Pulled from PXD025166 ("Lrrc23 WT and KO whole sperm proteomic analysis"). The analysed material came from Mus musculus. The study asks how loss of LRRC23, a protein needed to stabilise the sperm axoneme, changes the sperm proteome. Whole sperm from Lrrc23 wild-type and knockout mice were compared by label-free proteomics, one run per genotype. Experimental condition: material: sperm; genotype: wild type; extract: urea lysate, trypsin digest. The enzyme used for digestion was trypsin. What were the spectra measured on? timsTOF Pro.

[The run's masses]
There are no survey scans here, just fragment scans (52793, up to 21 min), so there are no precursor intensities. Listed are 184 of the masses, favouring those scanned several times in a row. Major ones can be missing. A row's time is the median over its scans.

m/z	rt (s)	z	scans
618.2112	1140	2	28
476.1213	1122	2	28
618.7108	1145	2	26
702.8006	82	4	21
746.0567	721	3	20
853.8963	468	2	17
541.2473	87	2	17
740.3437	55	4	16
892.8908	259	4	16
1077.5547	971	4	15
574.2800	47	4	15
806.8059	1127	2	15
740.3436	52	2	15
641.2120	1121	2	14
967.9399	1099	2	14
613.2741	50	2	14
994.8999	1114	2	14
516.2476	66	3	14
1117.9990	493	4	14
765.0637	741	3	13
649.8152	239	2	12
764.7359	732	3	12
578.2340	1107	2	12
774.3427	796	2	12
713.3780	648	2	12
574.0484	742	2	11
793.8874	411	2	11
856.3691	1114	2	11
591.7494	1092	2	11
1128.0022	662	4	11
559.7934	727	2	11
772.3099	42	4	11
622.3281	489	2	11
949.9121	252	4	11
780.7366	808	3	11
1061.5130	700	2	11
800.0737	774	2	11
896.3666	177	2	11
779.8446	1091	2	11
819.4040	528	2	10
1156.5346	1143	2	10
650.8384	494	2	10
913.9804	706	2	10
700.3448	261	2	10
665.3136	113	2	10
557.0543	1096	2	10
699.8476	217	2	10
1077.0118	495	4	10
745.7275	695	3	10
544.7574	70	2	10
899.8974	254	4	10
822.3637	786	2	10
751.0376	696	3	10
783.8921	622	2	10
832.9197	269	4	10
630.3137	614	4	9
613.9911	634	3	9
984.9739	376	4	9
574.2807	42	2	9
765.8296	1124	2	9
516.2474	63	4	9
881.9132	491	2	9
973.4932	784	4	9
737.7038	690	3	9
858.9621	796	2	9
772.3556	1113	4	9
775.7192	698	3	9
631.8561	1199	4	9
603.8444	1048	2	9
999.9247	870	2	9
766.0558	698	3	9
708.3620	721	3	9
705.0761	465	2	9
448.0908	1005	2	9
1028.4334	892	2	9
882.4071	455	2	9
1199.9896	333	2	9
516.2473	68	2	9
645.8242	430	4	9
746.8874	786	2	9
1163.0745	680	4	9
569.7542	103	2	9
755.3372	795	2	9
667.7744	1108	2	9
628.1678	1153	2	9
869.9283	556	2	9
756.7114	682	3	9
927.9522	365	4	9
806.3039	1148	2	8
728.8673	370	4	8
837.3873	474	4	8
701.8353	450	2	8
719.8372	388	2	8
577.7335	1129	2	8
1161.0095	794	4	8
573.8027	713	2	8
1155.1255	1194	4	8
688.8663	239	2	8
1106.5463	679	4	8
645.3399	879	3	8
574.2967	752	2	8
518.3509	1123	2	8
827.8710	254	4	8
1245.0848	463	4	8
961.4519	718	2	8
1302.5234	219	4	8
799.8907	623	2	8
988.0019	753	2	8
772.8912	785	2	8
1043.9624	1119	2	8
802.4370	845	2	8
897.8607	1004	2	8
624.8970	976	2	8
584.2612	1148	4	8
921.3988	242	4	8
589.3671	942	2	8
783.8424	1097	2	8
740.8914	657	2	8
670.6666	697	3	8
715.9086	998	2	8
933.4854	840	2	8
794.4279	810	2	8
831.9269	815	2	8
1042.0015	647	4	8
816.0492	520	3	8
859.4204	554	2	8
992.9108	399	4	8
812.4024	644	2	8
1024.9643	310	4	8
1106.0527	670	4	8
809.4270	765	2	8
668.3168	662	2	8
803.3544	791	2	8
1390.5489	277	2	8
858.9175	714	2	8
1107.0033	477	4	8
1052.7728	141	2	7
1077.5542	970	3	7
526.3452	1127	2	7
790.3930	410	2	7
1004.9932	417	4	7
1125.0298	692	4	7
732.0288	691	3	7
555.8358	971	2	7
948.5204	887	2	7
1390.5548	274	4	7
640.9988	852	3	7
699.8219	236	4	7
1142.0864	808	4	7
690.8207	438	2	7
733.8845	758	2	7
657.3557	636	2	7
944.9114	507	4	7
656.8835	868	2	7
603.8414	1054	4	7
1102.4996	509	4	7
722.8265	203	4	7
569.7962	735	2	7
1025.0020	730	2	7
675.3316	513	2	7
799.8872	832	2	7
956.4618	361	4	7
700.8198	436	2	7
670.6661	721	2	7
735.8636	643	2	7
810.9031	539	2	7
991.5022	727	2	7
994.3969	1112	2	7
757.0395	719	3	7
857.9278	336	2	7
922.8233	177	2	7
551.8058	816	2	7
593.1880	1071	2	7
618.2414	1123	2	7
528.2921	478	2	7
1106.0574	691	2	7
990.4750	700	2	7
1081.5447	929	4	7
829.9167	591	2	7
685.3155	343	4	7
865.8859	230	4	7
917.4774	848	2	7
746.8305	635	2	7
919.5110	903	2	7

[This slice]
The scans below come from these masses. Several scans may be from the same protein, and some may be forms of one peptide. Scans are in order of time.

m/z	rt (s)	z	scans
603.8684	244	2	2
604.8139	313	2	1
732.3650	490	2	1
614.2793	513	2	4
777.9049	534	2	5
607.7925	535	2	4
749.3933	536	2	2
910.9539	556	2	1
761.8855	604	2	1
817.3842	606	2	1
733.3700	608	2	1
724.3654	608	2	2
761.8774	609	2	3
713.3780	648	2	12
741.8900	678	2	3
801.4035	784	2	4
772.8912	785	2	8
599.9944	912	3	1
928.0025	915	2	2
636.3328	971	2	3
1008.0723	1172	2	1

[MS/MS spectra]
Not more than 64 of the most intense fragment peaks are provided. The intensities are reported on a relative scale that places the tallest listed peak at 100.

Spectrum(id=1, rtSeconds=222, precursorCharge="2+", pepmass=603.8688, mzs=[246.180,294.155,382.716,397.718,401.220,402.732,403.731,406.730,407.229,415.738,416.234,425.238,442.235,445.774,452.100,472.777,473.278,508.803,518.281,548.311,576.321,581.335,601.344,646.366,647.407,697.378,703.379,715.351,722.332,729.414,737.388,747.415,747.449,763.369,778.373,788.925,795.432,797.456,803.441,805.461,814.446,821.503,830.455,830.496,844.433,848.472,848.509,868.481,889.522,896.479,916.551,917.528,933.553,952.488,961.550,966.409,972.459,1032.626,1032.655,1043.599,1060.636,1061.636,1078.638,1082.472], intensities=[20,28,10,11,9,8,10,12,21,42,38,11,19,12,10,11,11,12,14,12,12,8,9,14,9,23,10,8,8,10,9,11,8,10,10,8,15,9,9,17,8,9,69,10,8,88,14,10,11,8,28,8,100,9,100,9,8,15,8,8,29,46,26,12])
Assignments: {"y2": 246.18, "b7-H2O²⁺": 415.74, "b7-NH3²⁺": 416.23, "b8-NH3²⁺": 472.78, "b8-NH3²⁺ M+1": 473.28, "b5": 646.37, "b6-H2O": 729.41, "b6": 747.42, "b7-H2O": 830.46, "b7": 848.47, "a8": 933.55, "b8": 961.55, "a9": 1032.63, "b9-NH3": 1043.60, "b9": 1060.64}
ID: [Carbamidomethyl]-RVHPVTTLVK
ID confidence: long shot, 25%
Other candidates: RVH[Carbamidomethyl]PVTTLVK (long shot, 20%)
Positional isomers that this scan does not fully resolve.
From: L-lactate dehydrogenase C chain (Ldhc, P00342), if the peptide is right

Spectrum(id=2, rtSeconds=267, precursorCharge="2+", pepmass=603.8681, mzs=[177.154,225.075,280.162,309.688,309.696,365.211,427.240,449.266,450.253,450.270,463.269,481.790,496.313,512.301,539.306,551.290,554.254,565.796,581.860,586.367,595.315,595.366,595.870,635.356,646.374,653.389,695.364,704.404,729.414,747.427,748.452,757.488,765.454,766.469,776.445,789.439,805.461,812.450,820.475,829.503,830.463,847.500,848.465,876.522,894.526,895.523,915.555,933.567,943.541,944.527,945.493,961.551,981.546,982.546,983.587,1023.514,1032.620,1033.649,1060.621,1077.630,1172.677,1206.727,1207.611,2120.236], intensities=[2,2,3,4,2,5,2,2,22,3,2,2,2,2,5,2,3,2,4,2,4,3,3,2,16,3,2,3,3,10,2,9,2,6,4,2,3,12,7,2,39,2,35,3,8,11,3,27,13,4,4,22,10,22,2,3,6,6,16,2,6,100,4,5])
Assignments: {"b6-H2O²⁺": 365.21, "b3": 450.25, "int PVTTL": 512.30, "b5": 646.37, "b6-H2O": 729.41, "b6": 747.43, "y7": 757.49, "a7": 820.48, "b7-H2O": 830.46, "b7": 848.47, "y8-H2O": 876.52, "y8": 894.53, "b8-H2O": 943.54, "b8-NH3": 944.53, "b8": 961.55, "a9": 1032.62, "b9": 1060.62, "prec": 1206.73}
ID: [Carbamidomethyl]-RVHPVTTLVK
ID confidence: likely, 70%
Other candidates: none found
From: L-lactate dehydrogenase C chain (Ldhc, P00342), if the peptide is right

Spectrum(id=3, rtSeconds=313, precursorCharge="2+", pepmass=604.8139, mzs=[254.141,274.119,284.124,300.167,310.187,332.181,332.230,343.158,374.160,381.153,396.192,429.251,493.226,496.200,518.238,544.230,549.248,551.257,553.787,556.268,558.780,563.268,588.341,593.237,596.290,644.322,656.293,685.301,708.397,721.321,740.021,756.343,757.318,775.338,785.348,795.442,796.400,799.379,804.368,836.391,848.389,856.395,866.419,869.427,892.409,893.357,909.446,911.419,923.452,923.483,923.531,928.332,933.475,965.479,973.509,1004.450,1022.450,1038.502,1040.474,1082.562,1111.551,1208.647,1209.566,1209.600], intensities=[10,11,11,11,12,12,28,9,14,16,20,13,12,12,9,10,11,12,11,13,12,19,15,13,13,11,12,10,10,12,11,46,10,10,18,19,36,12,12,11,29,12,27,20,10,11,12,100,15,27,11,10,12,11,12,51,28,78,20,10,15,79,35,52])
Assignments: {"b3": 343.16, "b4-H2O": 396.19, "b5": 551.26, "prec-NH3²⁺": 596.29, "y7": 795.44, "b8": 848.39, "y9": 923.48, "y10": 1038.50}
ID: [Carbamidomethyl]-LDGAHAPELTK
ID confidence: very likely, 85%
Other candidates: none found
From: Glutaredoxin-3 (Glrx3, Q9CQM9)

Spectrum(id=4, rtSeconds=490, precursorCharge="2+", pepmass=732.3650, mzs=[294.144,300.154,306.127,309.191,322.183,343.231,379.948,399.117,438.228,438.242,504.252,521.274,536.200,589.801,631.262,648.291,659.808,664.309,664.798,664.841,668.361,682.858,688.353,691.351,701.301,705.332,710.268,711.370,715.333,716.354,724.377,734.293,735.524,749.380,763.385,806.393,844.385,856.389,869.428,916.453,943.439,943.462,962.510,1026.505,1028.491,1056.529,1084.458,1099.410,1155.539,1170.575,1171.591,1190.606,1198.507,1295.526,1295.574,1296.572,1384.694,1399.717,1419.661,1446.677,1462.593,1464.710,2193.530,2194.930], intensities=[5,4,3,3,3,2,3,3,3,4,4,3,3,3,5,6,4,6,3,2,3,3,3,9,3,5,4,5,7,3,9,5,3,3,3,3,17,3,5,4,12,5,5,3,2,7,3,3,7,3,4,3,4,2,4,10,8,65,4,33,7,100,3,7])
Assignments: nothing assigned
ID: none found

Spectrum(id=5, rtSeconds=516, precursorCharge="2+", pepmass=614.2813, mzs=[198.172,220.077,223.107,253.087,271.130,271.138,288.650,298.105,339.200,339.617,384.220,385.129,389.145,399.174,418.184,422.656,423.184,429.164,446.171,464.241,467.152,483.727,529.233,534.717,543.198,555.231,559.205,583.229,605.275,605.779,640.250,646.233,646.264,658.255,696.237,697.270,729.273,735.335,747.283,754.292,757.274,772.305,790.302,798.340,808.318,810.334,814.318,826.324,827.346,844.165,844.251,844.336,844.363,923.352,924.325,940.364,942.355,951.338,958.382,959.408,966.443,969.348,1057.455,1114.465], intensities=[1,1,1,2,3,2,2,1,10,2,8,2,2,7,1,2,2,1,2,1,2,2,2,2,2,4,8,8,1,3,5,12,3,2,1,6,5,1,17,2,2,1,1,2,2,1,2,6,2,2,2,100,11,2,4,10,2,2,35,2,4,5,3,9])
Assignments: {"int GVN": 271.14, "b4": 384.22, "int SC[Carbamidomethyl]H": 385.13, "y3": 399.17, "int PTSC[Carbamidomethyl]": 446.17, "b5-NH3": 464.24, "b9²⁺": 483.73, "y9²⁺": 529.23, "y4": 559.21, "int PTSC[Carbamidomethyl]H": 583.23, "prec-H2O²⁺": 605.28, "prec-NH3²⁺": 605.78, "int PTSC[Carbamidomethyl]HG": 640.25, "y5": 646.23, "y6-H2O": 729.27, "y6": 747.28, "y7-H2O": 826.32, "y7": 844.34, "y8-H2O": 940.36, "y8": 958.38, "b9": 966.44, "y9": 1057.46, "y10": 1114.47}
ID: LGVNPTSC[Carbamidomethyl]HGW
ID confidence: near certain, 99%
Other candidates: none found
From: L-lactate dehydrogenase C chain (Ldhc, P00342)

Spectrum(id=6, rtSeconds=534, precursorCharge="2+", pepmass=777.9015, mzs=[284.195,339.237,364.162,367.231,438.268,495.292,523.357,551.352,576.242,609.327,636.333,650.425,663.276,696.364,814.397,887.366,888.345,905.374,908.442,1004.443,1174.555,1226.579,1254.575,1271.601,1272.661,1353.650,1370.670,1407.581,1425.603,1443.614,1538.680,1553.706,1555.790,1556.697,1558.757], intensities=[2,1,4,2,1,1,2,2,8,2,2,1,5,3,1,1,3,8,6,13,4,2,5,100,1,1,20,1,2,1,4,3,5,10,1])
Assignments: {"b3": 284.20, "int IVPG": 367.23, "b5": 438.27, "int PGIVQ": 495.29, "a6": 523.36, "b6": 551.35, "y4": 576.24, "b7": 650.43, "y5": 663.28, "y7-H2O": 887.37, "y7-NH3": 888.35, "y7": 905.37, "y8": 1004.44, "y10": 1174.56, "y11-NH3": 1254.58, "y11": 1271.60, "y12-NH3": 1353.65, "y12": 1370.67}
ID: AIVPGIVQNSPD[Carbamidomethyl]C[Carbamidomethyl]K
ID confidence: long shot, 35%
Other candidates: AIVPGIVQNSPDC[Carbamidomethyl]K[Carbamidomethyl] (long shot, 35%)
Positional isomers that this scan does not fully resolve.
From: L-lactate dehydrogenase C chain (Ldhc, P00342), if the peptide is right

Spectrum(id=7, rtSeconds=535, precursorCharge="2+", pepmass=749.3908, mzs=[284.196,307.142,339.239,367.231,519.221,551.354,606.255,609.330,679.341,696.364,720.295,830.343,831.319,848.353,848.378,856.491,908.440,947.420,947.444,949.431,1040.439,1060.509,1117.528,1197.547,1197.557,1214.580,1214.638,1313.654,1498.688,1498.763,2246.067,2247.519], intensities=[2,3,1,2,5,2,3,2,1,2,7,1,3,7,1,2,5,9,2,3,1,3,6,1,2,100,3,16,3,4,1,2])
Assignments: {"b3": 284.20, "y2": 307.14, "int IVPG": 367.23, "y4": 519.22, "b6": 551.35, "y5": 606.26, "int PGIVQN": 609.33, "y6": 720.30, "y7-H2O": 830.34, "y7-NH3": 831.32, "y7": 848.35, "y8": 947.42, "y9": 1060.51, "y10": 1117.53, "y11-NH3": 1197.56, "y11": 1214.58, "y12": 1313.65}
ID: AIVPGIVQNSPDC[Carbamidomethyl]K
ID confidence: near certain, 99%
Other candidates: none found
From: L-lactate dehydrogenase C chain (Ldhc, P00342)

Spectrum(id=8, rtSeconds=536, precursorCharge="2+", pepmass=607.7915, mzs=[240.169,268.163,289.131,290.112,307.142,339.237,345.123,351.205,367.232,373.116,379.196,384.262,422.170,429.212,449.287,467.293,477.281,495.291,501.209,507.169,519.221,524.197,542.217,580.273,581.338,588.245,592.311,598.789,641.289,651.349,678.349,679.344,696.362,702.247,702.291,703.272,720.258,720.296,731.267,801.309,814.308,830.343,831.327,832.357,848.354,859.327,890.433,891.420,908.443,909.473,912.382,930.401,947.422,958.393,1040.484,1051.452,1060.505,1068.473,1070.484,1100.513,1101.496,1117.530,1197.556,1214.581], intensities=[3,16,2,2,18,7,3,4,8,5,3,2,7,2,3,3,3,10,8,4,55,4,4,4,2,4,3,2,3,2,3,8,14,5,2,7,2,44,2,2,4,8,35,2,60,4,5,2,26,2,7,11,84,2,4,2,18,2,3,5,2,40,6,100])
Against scan 7, this peptide measures about 283.20 Da lighter. Shared peaks include that scan's y2, y4, y6, y7, y8, y9 and y10. Shifted by that mass: scan 7's b6 to 268.16 (b3 here).
Assignments: {"a3": 240.17, "b3": 268.16, "y2-H2O": 289.13, "y2": 307.14, "a4": 339.24, "b4": 367.23, "int PDC[Carbamidomethyl]": 373.12, "y3": 422.17, "a5": 467.29, "b5-H2O": 477.28, "b5": 495.29, "y4-H2O": 501.21, "y4": 519.22, "y5-H2O": 588.25, "b6-NH3": 592.31, "prec-H2O²⁺": 598.79, "b7-H2O": 678.35, "b7-NH3": 679.34, "b7": 696.36, "y6-H2O": 702.29, "y6-NH3": 703.27, "y6": 720.30, "y7-H2O": 830.34, "y7-NH3": 831.33, "y7": 848.35, "b9-H2O": 890.43, "b9-NH3": 891.42, "b9": 908.44, "y8-NH3": 930.40, "y8": 947.42, "a10": 1040.48, "b10-NH3": 1051.45, "y9": 1060.51, "b10": 1068.47, "y10": 1117.53, "prec": 1214.58}
ID: PGIVQNSPDC[Carbamidomethyl]K
ID confidence: near certain, 99%
Other candidates: none found
From: L-lactate dehydrogenase C chain (Ldhc, P00342)

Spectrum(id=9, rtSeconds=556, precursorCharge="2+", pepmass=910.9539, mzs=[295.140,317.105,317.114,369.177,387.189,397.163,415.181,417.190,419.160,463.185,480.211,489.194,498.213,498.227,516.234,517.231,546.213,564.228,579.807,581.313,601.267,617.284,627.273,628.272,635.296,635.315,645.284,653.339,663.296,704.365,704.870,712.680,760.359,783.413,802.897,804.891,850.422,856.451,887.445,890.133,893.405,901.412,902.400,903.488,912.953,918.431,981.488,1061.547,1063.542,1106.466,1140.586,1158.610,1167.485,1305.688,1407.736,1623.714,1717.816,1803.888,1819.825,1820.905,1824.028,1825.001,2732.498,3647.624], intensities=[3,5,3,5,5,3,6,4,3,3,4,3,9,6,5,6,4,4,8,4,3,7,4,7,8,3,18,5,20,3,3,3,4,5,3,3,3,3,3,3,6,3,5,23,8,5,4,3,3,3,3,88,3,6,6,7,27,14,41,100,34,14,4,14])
Assignments: {"a4": 387.19, "b4": 415.18, "b5-H2O": 498.21, "b5": 516.23, "y13²⁺": 579.81, "b6-H2O": 645.28, "y14²⁺": 653.34, "b6": 663.30, "b7": 760.36, "y10": 903.49, "b9": 918.43, "y12": 1061.55, "y13-H2O": 1140.59, "y13": 1158.61, "y14": 1305.69, "prec": 1820.91}
ID: EEGVTFPSAGSQTVAAAAK
ID confidence: very likely, 90%
Other candidates: none found
From: Signal transducing adapter molecule 2 (Stam2, O88811)

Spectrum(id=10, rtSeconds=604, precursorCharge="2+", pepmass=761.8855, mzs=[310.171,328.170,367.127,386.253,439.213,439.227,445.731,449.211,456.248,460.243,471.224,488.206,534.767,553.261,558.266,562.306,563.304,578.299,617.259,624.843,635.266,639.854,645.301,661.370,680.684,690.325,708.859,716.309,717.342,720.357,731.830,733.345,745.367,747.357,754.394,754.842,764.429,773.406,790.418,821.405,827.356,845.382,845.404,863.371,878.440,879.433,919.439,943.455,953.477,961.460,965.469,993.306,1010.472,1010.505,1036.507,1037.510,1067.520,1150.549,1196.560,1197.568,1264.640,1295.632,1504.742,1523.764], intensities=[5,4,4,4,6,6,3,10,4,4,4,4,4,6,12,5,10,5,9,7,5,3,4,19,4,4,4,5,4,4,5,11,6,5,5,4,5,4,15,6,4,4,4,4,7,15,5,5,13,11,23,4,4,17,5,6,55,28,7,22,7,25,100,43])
Assignments: {"b3-NH3": 310.17, "b4-NH3": 439.21, "y3": 449.21, "b4": 456.25, "b6-NH3": 553.26, "y4": 562.31, "y5": 661.37, "b7": 733.35, "y6": 790.42, "b8-NH3": 845.38, "b9-H2O": 943.46, "y7": 953.48, "b9": 961.46, "y8": 1010.51, "y9": 1067.52, "y10": 1196.56, "y11": 1295.63}
ID: QVVEGGYEVLNM[Carbamidomethyl]K
ID confidence: likely, 70%
Other candidates: none found
From: L-lactate dehydrogenase C chain (Ldhc, P00342), if the peptide is right

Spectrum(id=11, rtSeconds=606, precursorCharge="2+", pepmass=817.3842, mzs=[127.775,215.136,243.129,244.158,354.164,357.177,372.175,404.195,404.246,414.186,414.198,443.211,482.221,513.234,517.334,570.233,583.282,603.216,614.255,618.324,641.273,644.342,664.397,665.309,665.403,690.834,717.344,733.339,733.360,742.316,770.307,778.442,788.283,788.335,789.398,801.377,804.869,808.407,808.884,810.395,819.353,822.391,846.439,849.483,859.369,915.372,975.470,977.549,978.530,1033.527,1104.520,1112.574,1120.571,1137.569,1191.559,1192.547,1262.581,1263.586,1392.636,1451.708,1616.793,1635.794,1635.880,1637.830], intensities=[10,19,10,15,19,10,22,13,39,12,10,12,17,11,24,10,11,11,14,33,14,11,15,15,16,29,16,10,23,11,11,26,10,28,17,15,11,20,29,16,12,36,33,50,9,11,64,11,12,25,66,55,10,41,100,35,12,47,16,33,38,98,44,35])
Assignments: {"a2": 215.14, "b3-H2O": 354.16, "b3": 372.18, "y3": 404.20, "b4": 443.21, "y5": 618.32, "b6-H2O": 641.27, "y6": 733.36, "b7-H2O": 770.31, "b7": 788.34, "prec-NH3²⁺": 808.88, "y7": 846.44, "y8": 975.47, "y9": 1104.52, "y10": 1191.56, "y11": 1262.58}
ID: ELEASEELDTIC[Carbamidomethyl]PK
ID confidence: near certain, 99%
Other candidates: none found
From: Glutaredoxin-3 (Glrx3, Q9CQM9)

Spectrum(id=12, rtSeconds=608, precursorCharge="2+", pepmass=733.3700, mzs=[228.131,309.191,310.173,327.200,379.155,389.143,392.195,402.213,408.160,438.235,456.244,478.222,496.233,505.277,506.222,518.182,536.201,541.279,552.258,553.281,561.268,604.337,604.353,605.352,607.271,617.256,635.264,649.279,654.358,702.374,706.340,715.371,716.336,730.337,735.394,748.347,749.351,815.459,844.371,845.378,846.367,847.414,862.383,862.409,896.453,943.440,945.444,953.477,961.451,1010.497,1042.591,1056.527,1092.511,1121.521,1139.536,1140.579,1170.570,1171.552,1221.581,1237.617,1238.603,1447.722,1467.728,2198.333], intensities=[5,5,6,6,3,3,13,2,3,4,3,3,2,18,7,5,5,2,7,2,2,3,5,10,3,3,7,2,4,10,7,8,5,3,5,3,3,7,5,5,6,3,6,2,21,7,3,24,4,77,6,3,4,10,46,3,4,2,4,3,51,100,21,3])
Assignments: {"b2": 228.13, "b3-H2O": 309.19, "b3-NH3": 310.17, "b3": 327.20, "y3": 392.20, "b4-H2O": 438.24, "b4": 456.24, "b5-NH3": 496.23, "y4": 505.28, "y10-H2O²⁺": 561.27, "y5": 604.35, "y6-H2O": 715.37, "b7-NH3": 716.34, "b8-H2O": 844.37, "b8-NH3": 845.38, "b8": 862.38, "y7": 896.45, "b9-H2O": 943.44, "y8": 953.48, "b9": 961.45, "y9": 1010.50, "b10-H2O": 1056.53, "y10-H2O": 1121.52, "y10": 1139.54, "b11-H2O": 1170.57, "b11-NH3": 1171.55, "y11-NH3": 1221.58, "y11": 1238.60}
ID: QVVEGGYEVLNMK
ID confidence: near certain, 99%
Other candidates: none found
From: L-lactate dehydrogenase C chain (Ldhc, P00342)

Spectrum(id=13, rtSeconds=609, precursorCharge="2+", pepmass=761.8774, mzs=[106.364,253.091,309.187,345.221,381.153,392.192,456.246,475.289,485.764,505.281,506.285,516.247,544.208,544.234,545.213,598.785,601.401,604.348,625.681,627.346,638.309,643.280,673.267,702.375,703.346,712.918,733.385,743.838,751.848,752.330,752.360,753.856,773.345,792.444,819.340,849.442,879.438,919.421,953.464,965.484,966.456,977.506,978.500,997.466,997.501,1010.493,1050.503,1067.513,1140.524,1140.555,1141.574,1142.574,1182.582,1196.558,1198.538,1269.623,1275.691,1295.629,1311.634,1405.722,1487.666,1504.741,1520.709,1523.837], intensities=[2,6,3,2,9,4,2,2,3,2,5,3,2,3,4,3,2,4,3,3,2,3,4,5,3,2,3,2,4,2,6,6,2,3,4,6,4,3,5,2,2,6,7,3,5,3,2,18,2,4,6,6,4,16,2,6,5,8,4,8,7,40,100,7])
Assignments: nothing assigned
ID: not identified

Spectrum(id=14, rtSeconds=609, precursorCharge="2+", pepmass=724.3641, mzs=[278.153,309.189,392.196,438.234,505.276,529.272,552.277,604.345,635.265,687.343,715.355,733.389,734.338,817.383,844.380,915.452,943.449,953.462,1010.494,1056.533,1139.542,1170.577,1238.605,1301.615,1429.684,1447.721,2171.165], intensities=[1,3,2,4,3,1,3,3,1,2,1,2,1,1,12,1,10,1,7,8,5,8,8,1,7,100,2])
Assignments: nothing assigned
ID: unassigned

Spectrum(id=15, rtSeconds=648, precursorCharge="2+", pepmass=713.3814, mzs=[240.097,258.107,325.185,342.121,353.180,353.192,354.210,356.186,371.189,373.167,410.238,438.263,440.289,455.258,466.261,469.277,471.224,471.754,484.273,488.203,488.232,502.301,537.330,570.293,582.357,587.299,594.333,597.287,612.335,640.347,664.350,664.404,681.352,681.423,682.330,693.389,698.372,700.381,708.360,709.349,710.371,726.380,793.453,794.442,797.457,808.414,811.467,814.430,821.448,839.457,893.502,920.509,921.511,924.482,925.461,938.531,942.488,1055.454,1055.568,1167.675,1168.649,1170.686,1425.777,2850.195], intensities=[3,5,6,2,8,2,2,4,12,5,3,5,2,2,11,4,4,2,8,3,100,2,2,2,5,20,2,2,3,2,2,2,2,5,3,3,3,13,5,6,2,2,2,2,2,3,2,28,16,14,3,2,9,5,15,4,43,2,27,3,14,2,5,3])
Assignments: {"b2-H2O": 240.10, "b2": 258.11, "b3-H2O": 353.18, "b3": 371.19, "y3-H2O": 373.17, "int QNLV": 455.26, "b4-H2O": 466.26, "int LIQN": 469.28, "y8²⁺": 471.75, "b4": 484.27, "y4": 488.23, "y5": 587.30, "b5-H2O": 594.33, "b5": 612.34, "y11-NH3²⁺": 640.35, "y6": 700.38, "b6-H2O": 708.36, "b6-NH3": 709.35, "b6": 726.38, "a7": 811.47, "y7": 814.43, "b7-H2O": 821.45, "b7": 839.46, "b8-H2O": 920.51, "b8-NH3": 921.51, "y8-H2O": 924.48, "y8-NH3": 925.46, "b8": 938.53, "y8": 942.49, "y9": 1055.57, "y10": 1168.65}
ID: EQLIQNLVPEDK
ID confidence: near certain, 99%
Other candidates: none found
From: L-lactate dehydrogenase C chain (Ldhc, P00342)

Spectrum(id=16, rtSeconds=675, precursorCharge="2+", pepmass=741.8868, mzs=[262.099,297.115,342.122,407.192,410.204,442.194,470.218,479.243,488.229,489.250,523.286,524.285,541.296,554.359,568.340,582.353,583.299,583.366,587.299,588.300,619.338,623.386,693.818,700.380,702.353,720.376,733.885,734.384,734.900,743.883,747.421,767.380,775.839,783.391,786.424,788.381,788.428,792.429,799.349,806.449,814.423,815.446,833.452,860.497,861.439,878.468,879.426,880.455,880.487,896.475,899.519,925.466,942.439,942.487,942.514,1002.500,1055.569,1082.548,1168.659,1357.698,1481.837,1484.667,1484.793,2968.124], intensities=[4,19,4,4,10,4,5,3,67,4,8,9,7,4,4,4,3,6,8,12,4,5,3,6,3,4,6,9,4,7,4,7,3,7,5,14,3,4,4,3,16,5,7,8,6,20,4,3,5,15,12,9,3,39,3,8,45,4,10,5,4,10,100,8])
Assignments: {"b2-H2O": 297.12, "b3-H2O": 410.20, "y4-H2O": 470.22, "y4": 488.23, "b4-H2O": 523.29, "b4": 541.30, "y5": 587.30, "y6": 700.38, "b6": 783.39, "y7": 814.42, "b7-H2O": 878.47, "b7": 896.48, "y8-NH3": 925.47, "y8": 942.49, "y9": 1055.57, "y10": 1168.66}
ID: [Carbamidomethyl]-EQLIQNLVPEDK
ID confidence: long shot, 35%
Other candidates: E[Carbamidomethyl]QLIQNLVPEDK (long shot, 30%)
Positional isomers that this scan does not fully resolve.
From: L-lactate dehydrogenase C chain (Ldhc, P00342), if the peptide is right

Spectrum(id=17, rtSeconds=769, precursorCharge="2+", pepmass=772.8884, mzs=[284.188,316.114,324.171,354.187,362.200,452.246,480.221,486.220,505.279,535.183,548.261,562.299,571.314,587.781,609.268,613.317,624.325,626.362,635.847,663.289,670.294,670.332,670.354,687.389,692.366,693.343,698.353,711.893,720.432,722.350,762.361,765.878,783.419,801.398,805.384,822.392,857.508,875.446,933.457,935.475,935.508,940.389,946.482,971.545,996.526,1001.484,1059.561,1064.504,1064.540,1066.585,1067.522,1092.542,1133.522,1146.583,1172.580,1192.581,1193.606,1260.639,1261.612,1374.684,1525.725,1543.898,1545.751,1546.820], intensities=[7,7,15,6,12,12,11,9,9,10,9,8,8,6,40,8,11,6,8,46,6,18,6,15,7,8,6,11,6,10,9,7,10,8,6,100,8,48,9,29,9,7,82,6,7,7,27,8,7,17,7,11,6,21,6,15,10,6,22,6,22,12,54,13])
Assignments: {"int ADE": 316.11, "y3": 362.20, "b5": 486.22, "y5": 548.26, "y6": 663.29, "b7": 670.33, "y7": 762.36, "b8": 783.42, "y8": 875.45, "y9": 946.48, "y10": 1059.56, "y13": 1374.68}
ID: GLADELALVDADTNK
ID confidence: near certain, 99%
Other candidates: none found
From: L-lactate dehydrogenase C chain (Ldhc, P00342)

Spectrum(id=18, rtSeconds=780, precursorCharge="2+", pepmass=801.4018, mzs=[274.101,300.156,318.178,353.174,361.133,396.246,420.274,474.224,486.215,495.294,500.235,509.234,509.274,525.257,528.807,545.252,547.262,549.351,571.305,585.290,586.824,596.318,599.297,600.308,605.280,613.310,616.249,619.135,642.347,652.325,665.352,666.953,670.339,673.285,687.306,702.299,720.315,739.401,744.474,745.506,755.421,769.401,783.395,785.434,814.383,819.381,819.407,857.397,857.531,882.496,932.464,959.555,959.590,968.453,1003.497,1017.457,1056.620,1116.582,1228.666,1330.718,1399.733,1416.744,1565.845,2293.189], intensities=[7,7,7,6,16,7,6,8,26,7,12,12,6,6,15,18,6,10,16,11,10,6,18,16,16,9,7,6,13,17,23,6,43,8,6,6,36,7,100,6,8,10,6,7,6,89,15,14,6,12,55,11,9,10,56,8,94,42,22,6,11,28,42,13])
Assignments: {"int LAD": 300.16, "b5": 486.22, "a6": 571.31, "b6": 599.30, "y5": 605.28, "a7": 642.35, "b7-H2O": 652.33, "b7": 670.34, "y6-H2O": 702.30, "y6": 720.32, "y7": 819.38, "b9": 882.50, "y8": 932.46, "y9": 1003.50, "y10": 1116.58}
ID: GLADELALVDAD[Carbamidomethyl]TNK
ID confidence: long shot, 25%
Other candidates: GLADELALVDADTNK[Carbamidomethyl] (long shot, 10%)
Positional isomers that this scan does not fully resolve.
From: L-lactate dehydrogenase C chain (Ldhc, P00342), if the peptide is right

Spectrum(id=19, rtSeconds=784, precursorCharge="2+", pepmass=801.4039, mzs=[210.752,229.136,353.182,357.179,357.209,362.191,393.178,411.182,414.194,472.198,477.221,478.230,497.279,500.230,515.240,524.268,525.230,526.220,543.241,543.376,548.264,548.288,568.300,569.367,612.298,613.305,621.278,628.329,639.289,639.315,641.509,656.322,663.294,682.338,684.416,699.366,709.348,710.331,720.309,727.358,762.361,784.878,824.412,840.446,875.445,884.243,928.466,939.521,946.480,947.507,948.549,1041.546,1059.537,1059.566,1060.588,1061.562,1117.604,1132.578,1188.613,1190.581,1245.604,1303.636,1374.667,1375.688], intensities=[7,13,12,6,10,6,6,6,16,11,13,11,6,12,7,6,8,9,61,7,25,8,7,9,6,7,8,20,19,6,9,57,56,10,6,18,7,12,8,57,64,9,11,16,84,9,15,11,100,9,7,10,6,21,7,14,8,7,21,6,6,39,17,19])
Against scan 17, the neutral mass is about 57.03 Da heavier. Recurring here: scan 17's y5, y6, y7, y8, y9, y10 and y13. Shifted by that mass: scan 17's b5 to 543.24, b7 to 727.36, b8 to 840.45.
Assignments: {"b4": 414.19, "y4": 477.22, "b5-H2O": 525.23, "b5": 543.24, "y5": 548.26, "a6": 628.33, "b6": 656.32, "y6": 663.29, "a7": 699.37, "b7-H2O": 709.35, "b7": 727.36, "y7": 762.36, "b8": 840.45, "y8": 875.45, "y9-H2O": 928.47, "b9": 939.52, "y9": 946.48, "y10-H2O": 1041.55, "y10": 1059.57, "y11": 1188.61, "y12": 1303.64, "y13": 1374.67}
ID: [Carbamidomethyl]-GLADELALVDADTNK
ID confidence: likely, 65%
Other candidates: none found
From: L-lactate dehydrogenase C chain (Ldhc, P00342), if the peptide is right

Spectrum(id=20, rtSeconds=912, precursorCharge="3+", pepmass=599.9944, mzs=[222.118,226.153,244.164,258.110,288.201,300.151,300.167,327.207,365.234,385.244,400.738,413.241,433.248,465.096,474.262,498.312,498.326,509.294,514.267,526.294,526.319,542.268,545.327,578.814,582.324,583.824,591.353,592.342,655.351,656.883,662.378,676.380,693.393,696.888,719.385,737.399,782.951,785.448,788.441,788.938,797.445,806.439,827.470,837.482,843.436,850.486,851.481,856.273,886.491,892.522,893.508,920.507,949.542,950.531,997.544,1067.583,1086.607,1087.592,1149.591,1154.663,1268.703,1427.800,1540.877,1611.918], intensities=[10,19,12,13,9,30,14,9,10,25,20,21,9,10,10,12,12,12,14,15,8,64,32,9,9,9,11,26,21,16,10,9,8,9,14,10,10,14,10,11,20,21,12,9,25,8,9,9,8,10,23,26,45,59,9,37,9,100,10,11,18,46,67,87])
Assignments: {"y2": 244.16, "b3": 258.11, "y3-H2O": 327.21, "int ALDL": 413.24, "y5": 545.33, "y12²⁺": 656.88, "y7-NH3": 788.44, "y15-H2O²⁺": 797.45, "y8": 892.52, "y9": 949.54, "y10": 1086.61, "y13": 1427.80, "y14": 1540.88, "y15": 1611.92}
ID: GEALDLLHGSLFLSTPK
ID confidence: near certain, 99%
Other candidates: none found
From: L-lactate dehydrogenase C chain (Ldhc, P00342)

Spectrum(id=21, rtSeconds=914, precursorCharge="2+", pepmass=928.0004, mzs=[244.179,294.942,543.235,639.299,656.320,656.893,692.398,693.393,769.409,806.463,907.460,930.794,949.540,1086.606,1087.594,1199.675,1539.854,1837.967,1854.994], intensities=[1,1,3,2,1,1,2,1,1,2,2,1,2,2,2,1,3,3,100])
Assignments: {"b5": 543.24, "b6": 656.32, "y12²⁺": 656.89, "y6": 692.40, "b7": 769.41, "y15²⁺": 806.46, "y9": 949.54, "y10": 1086.61, "y11": 1199.68, "prec": 1854.99}
ID: [Carbamidomethyl]-GEALDLLHGSLFLSTPK
ID confidence: long shot, 30%
Other candidates: GE[Carbamidomethyl]ALDLLHGSLFLSTPK (long shot, 5%)
Positional isomers that this scan does not fully resolve.
From: L-lactate dehydrogenase C chain (Ldhc, P00342), if the peptide is right

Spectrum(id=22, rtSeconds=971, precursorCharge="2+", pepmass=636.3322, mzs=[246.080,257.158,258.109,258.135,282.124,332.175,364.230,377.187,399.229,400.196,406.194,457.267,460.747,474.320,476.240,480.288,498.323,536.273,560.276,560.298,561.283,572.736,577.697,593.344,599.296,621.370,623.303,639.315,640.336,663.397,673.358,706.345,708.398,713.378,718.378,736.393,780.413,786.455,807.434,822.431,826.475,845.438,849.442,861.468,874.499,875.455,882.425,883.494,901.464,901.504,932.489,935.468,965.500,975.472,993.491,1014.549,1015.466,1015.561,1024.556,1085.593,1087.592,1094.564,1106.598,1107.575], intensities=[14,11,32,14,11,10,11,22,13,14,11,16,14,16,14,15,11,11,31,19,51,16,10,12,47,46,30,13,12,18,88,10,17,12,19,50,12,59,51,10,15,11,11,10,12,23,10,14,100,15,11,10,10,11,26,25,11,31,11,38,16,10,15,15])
Relative to scan 20, the neutral mass is about 526.31 Da lighter. Shared peaks include scan 20's b3. Moved by the same mass: scan 20's y14 to 1014.55 (y9 here), y15 to 1085.59 (y10 here).
Assignments: {"b3": 258.11, "int LLH": 364.23, "y5": 560.28, "b6": 599.30, "y6": 673.36, "y7": 786.46, "b8": 849.44, "y8": 901.46, "a10": 965.50, "b10-H2O": 975.47, "b10": 993.49, "y9": 1014.55, "y9 M+1": 1015.56, "y10": 1085.59, "b11": 1106.60}
ID: GEALDLLHGSLF
ID confidence: near certain, 99%
Other candidates: none found
From: L-lactate dehydrogenase C chain (Ldhc, P00342)

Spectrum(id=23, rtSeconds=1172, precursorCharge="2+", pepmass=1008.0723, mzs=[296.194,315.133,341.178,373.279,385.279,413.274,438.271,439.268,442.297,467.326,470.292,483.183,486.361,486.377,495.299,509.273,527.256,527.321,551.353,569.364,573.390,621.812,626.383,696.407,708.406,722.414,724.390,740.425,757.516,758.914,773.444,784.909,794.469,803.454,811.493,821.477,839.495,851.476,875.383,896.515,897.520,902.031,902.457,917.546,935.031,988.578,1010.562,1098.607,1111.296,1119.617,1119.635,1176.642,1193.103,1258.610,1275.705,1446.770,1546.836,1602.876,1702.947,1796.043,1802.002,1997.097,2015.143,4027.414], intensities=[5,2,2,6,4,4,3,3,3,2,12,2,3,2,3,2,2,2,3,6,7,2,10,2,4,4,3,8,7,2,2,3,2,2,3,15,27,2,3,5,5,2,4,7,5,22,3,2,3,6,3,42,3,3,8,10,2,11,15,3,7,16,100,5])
Assignments: {"b3-H2O": 296.19, "y3": 373.28, "a4": 385.28, "b4": 413.27, "a5": 442.30, "b5": 470.29, "y4": 486.36, "b6-H2O": 551.35, "b6": 569.36, "y5": 573.39, "b7": 626.38, "b8-H2O": 722.41, "b8": 740.43, "y7": 757.52, "a9": 811.49, "b9-H2O": 821.48, "b9": 839.50, "y17²⁺": 851.48, "b10": 896.52, "y8": 917.55, "y9": 988.58, "b12": 1098.61, "y10": 1119.64, "y11": 1176.64, "b13": 1258.61, "y12": 1275.71, "y14": 1446.77, "y16": 1602.88}
ID: ITVVGVGNVGMAC[Carbamidomethyl]AISILLK
ID confidence: near certain, 99%
Other candidates: none found
From: L-lactate dehydrogenase C chain (Ldhc, P00342)

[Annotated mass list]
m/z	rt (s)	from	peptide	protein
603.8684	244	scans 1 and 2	[Carbamidomethyl]-RVHPVTTLVK (uncertain)	Ldhc, if the peptide is right
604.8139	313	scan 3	[Carbamidomethyl]-LDGAHAPELTK	Glrx3
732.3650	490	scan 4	unassigned	-
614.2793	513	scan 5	LGVNPTSC[Carbamidomethyl]HGW	Ldhc
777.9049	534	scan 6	AIVPGIVQNSPD[Carbamidomethyl]C[Carbamidomethyl]K (only a guess)	Ldhc, if the peptide is right
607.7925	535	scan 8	PGIVQNSPDC[Carbamidomethyl]K	Ldhc
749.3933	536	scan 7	AIVPGIVQNSPDC[Carbamidomethyl]K	Ldhc
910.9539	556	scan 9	EEGVTFPSAGSQTVAAAAK	Stam2
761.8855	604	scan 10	QVVEGGYEVLNM[Carbamidomethyl]K (uncertain)	Ldhc, if the peptide is right
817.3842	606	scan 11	ELEASEELDTIC[Carbamidomethyl]PK	Glrx3
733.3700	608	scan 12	QVVEGGYEVLNMK	Ldhc
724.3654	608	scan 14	unassigned	-
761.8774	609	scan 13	unassigned	-
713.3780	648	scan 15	EQLIQNLVPEDK	Ldhc
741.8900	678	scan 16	[Carbamidomethyl]-EQLIQNLVPEDK (only a guess)	Ldhc, if the peptide is right
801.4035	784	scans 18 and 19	[Carbamidomethyl]-GLADELALVDADTNK (uncertain)	Ldhc, if the peptide is right
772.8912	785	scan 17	GLADELALVDADTNK	Ldhc
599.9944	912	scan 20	GEALDLLHGSLFLSTPK	Ldhc
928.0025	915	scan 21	[Carbamidomethyl]-GEALDLLHGSLFLSTPK (only a guess)	Ldhc, if the peptide is right
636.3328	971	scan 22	GEALDLLHGSLF	Ldhc
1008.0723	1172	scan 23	ITVVGVGNVGMAC[Carbamidomethyl]AISILLK	Ldhc

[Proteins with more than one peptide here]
- Scans 3 and 11: 2 peptides of Glutaredoxin-3 (Glrx3, Q9CQM9). These scans cover residues 102-112 and 220-233 of its 337 residues.
- Scans 5, 7, 8, 12, 15, 17, 20, 22 and 23: 9 peptides of L-lactate dehydrogenase C chain (Ldhc, P00342). These scans cover residues 6-17, 23-57, 60-76, 119-132, 178-188 and 233-245 of its 332 residues. Scans 1, 2, 6, 10, 16, 18, 19 and 21 may belong here too.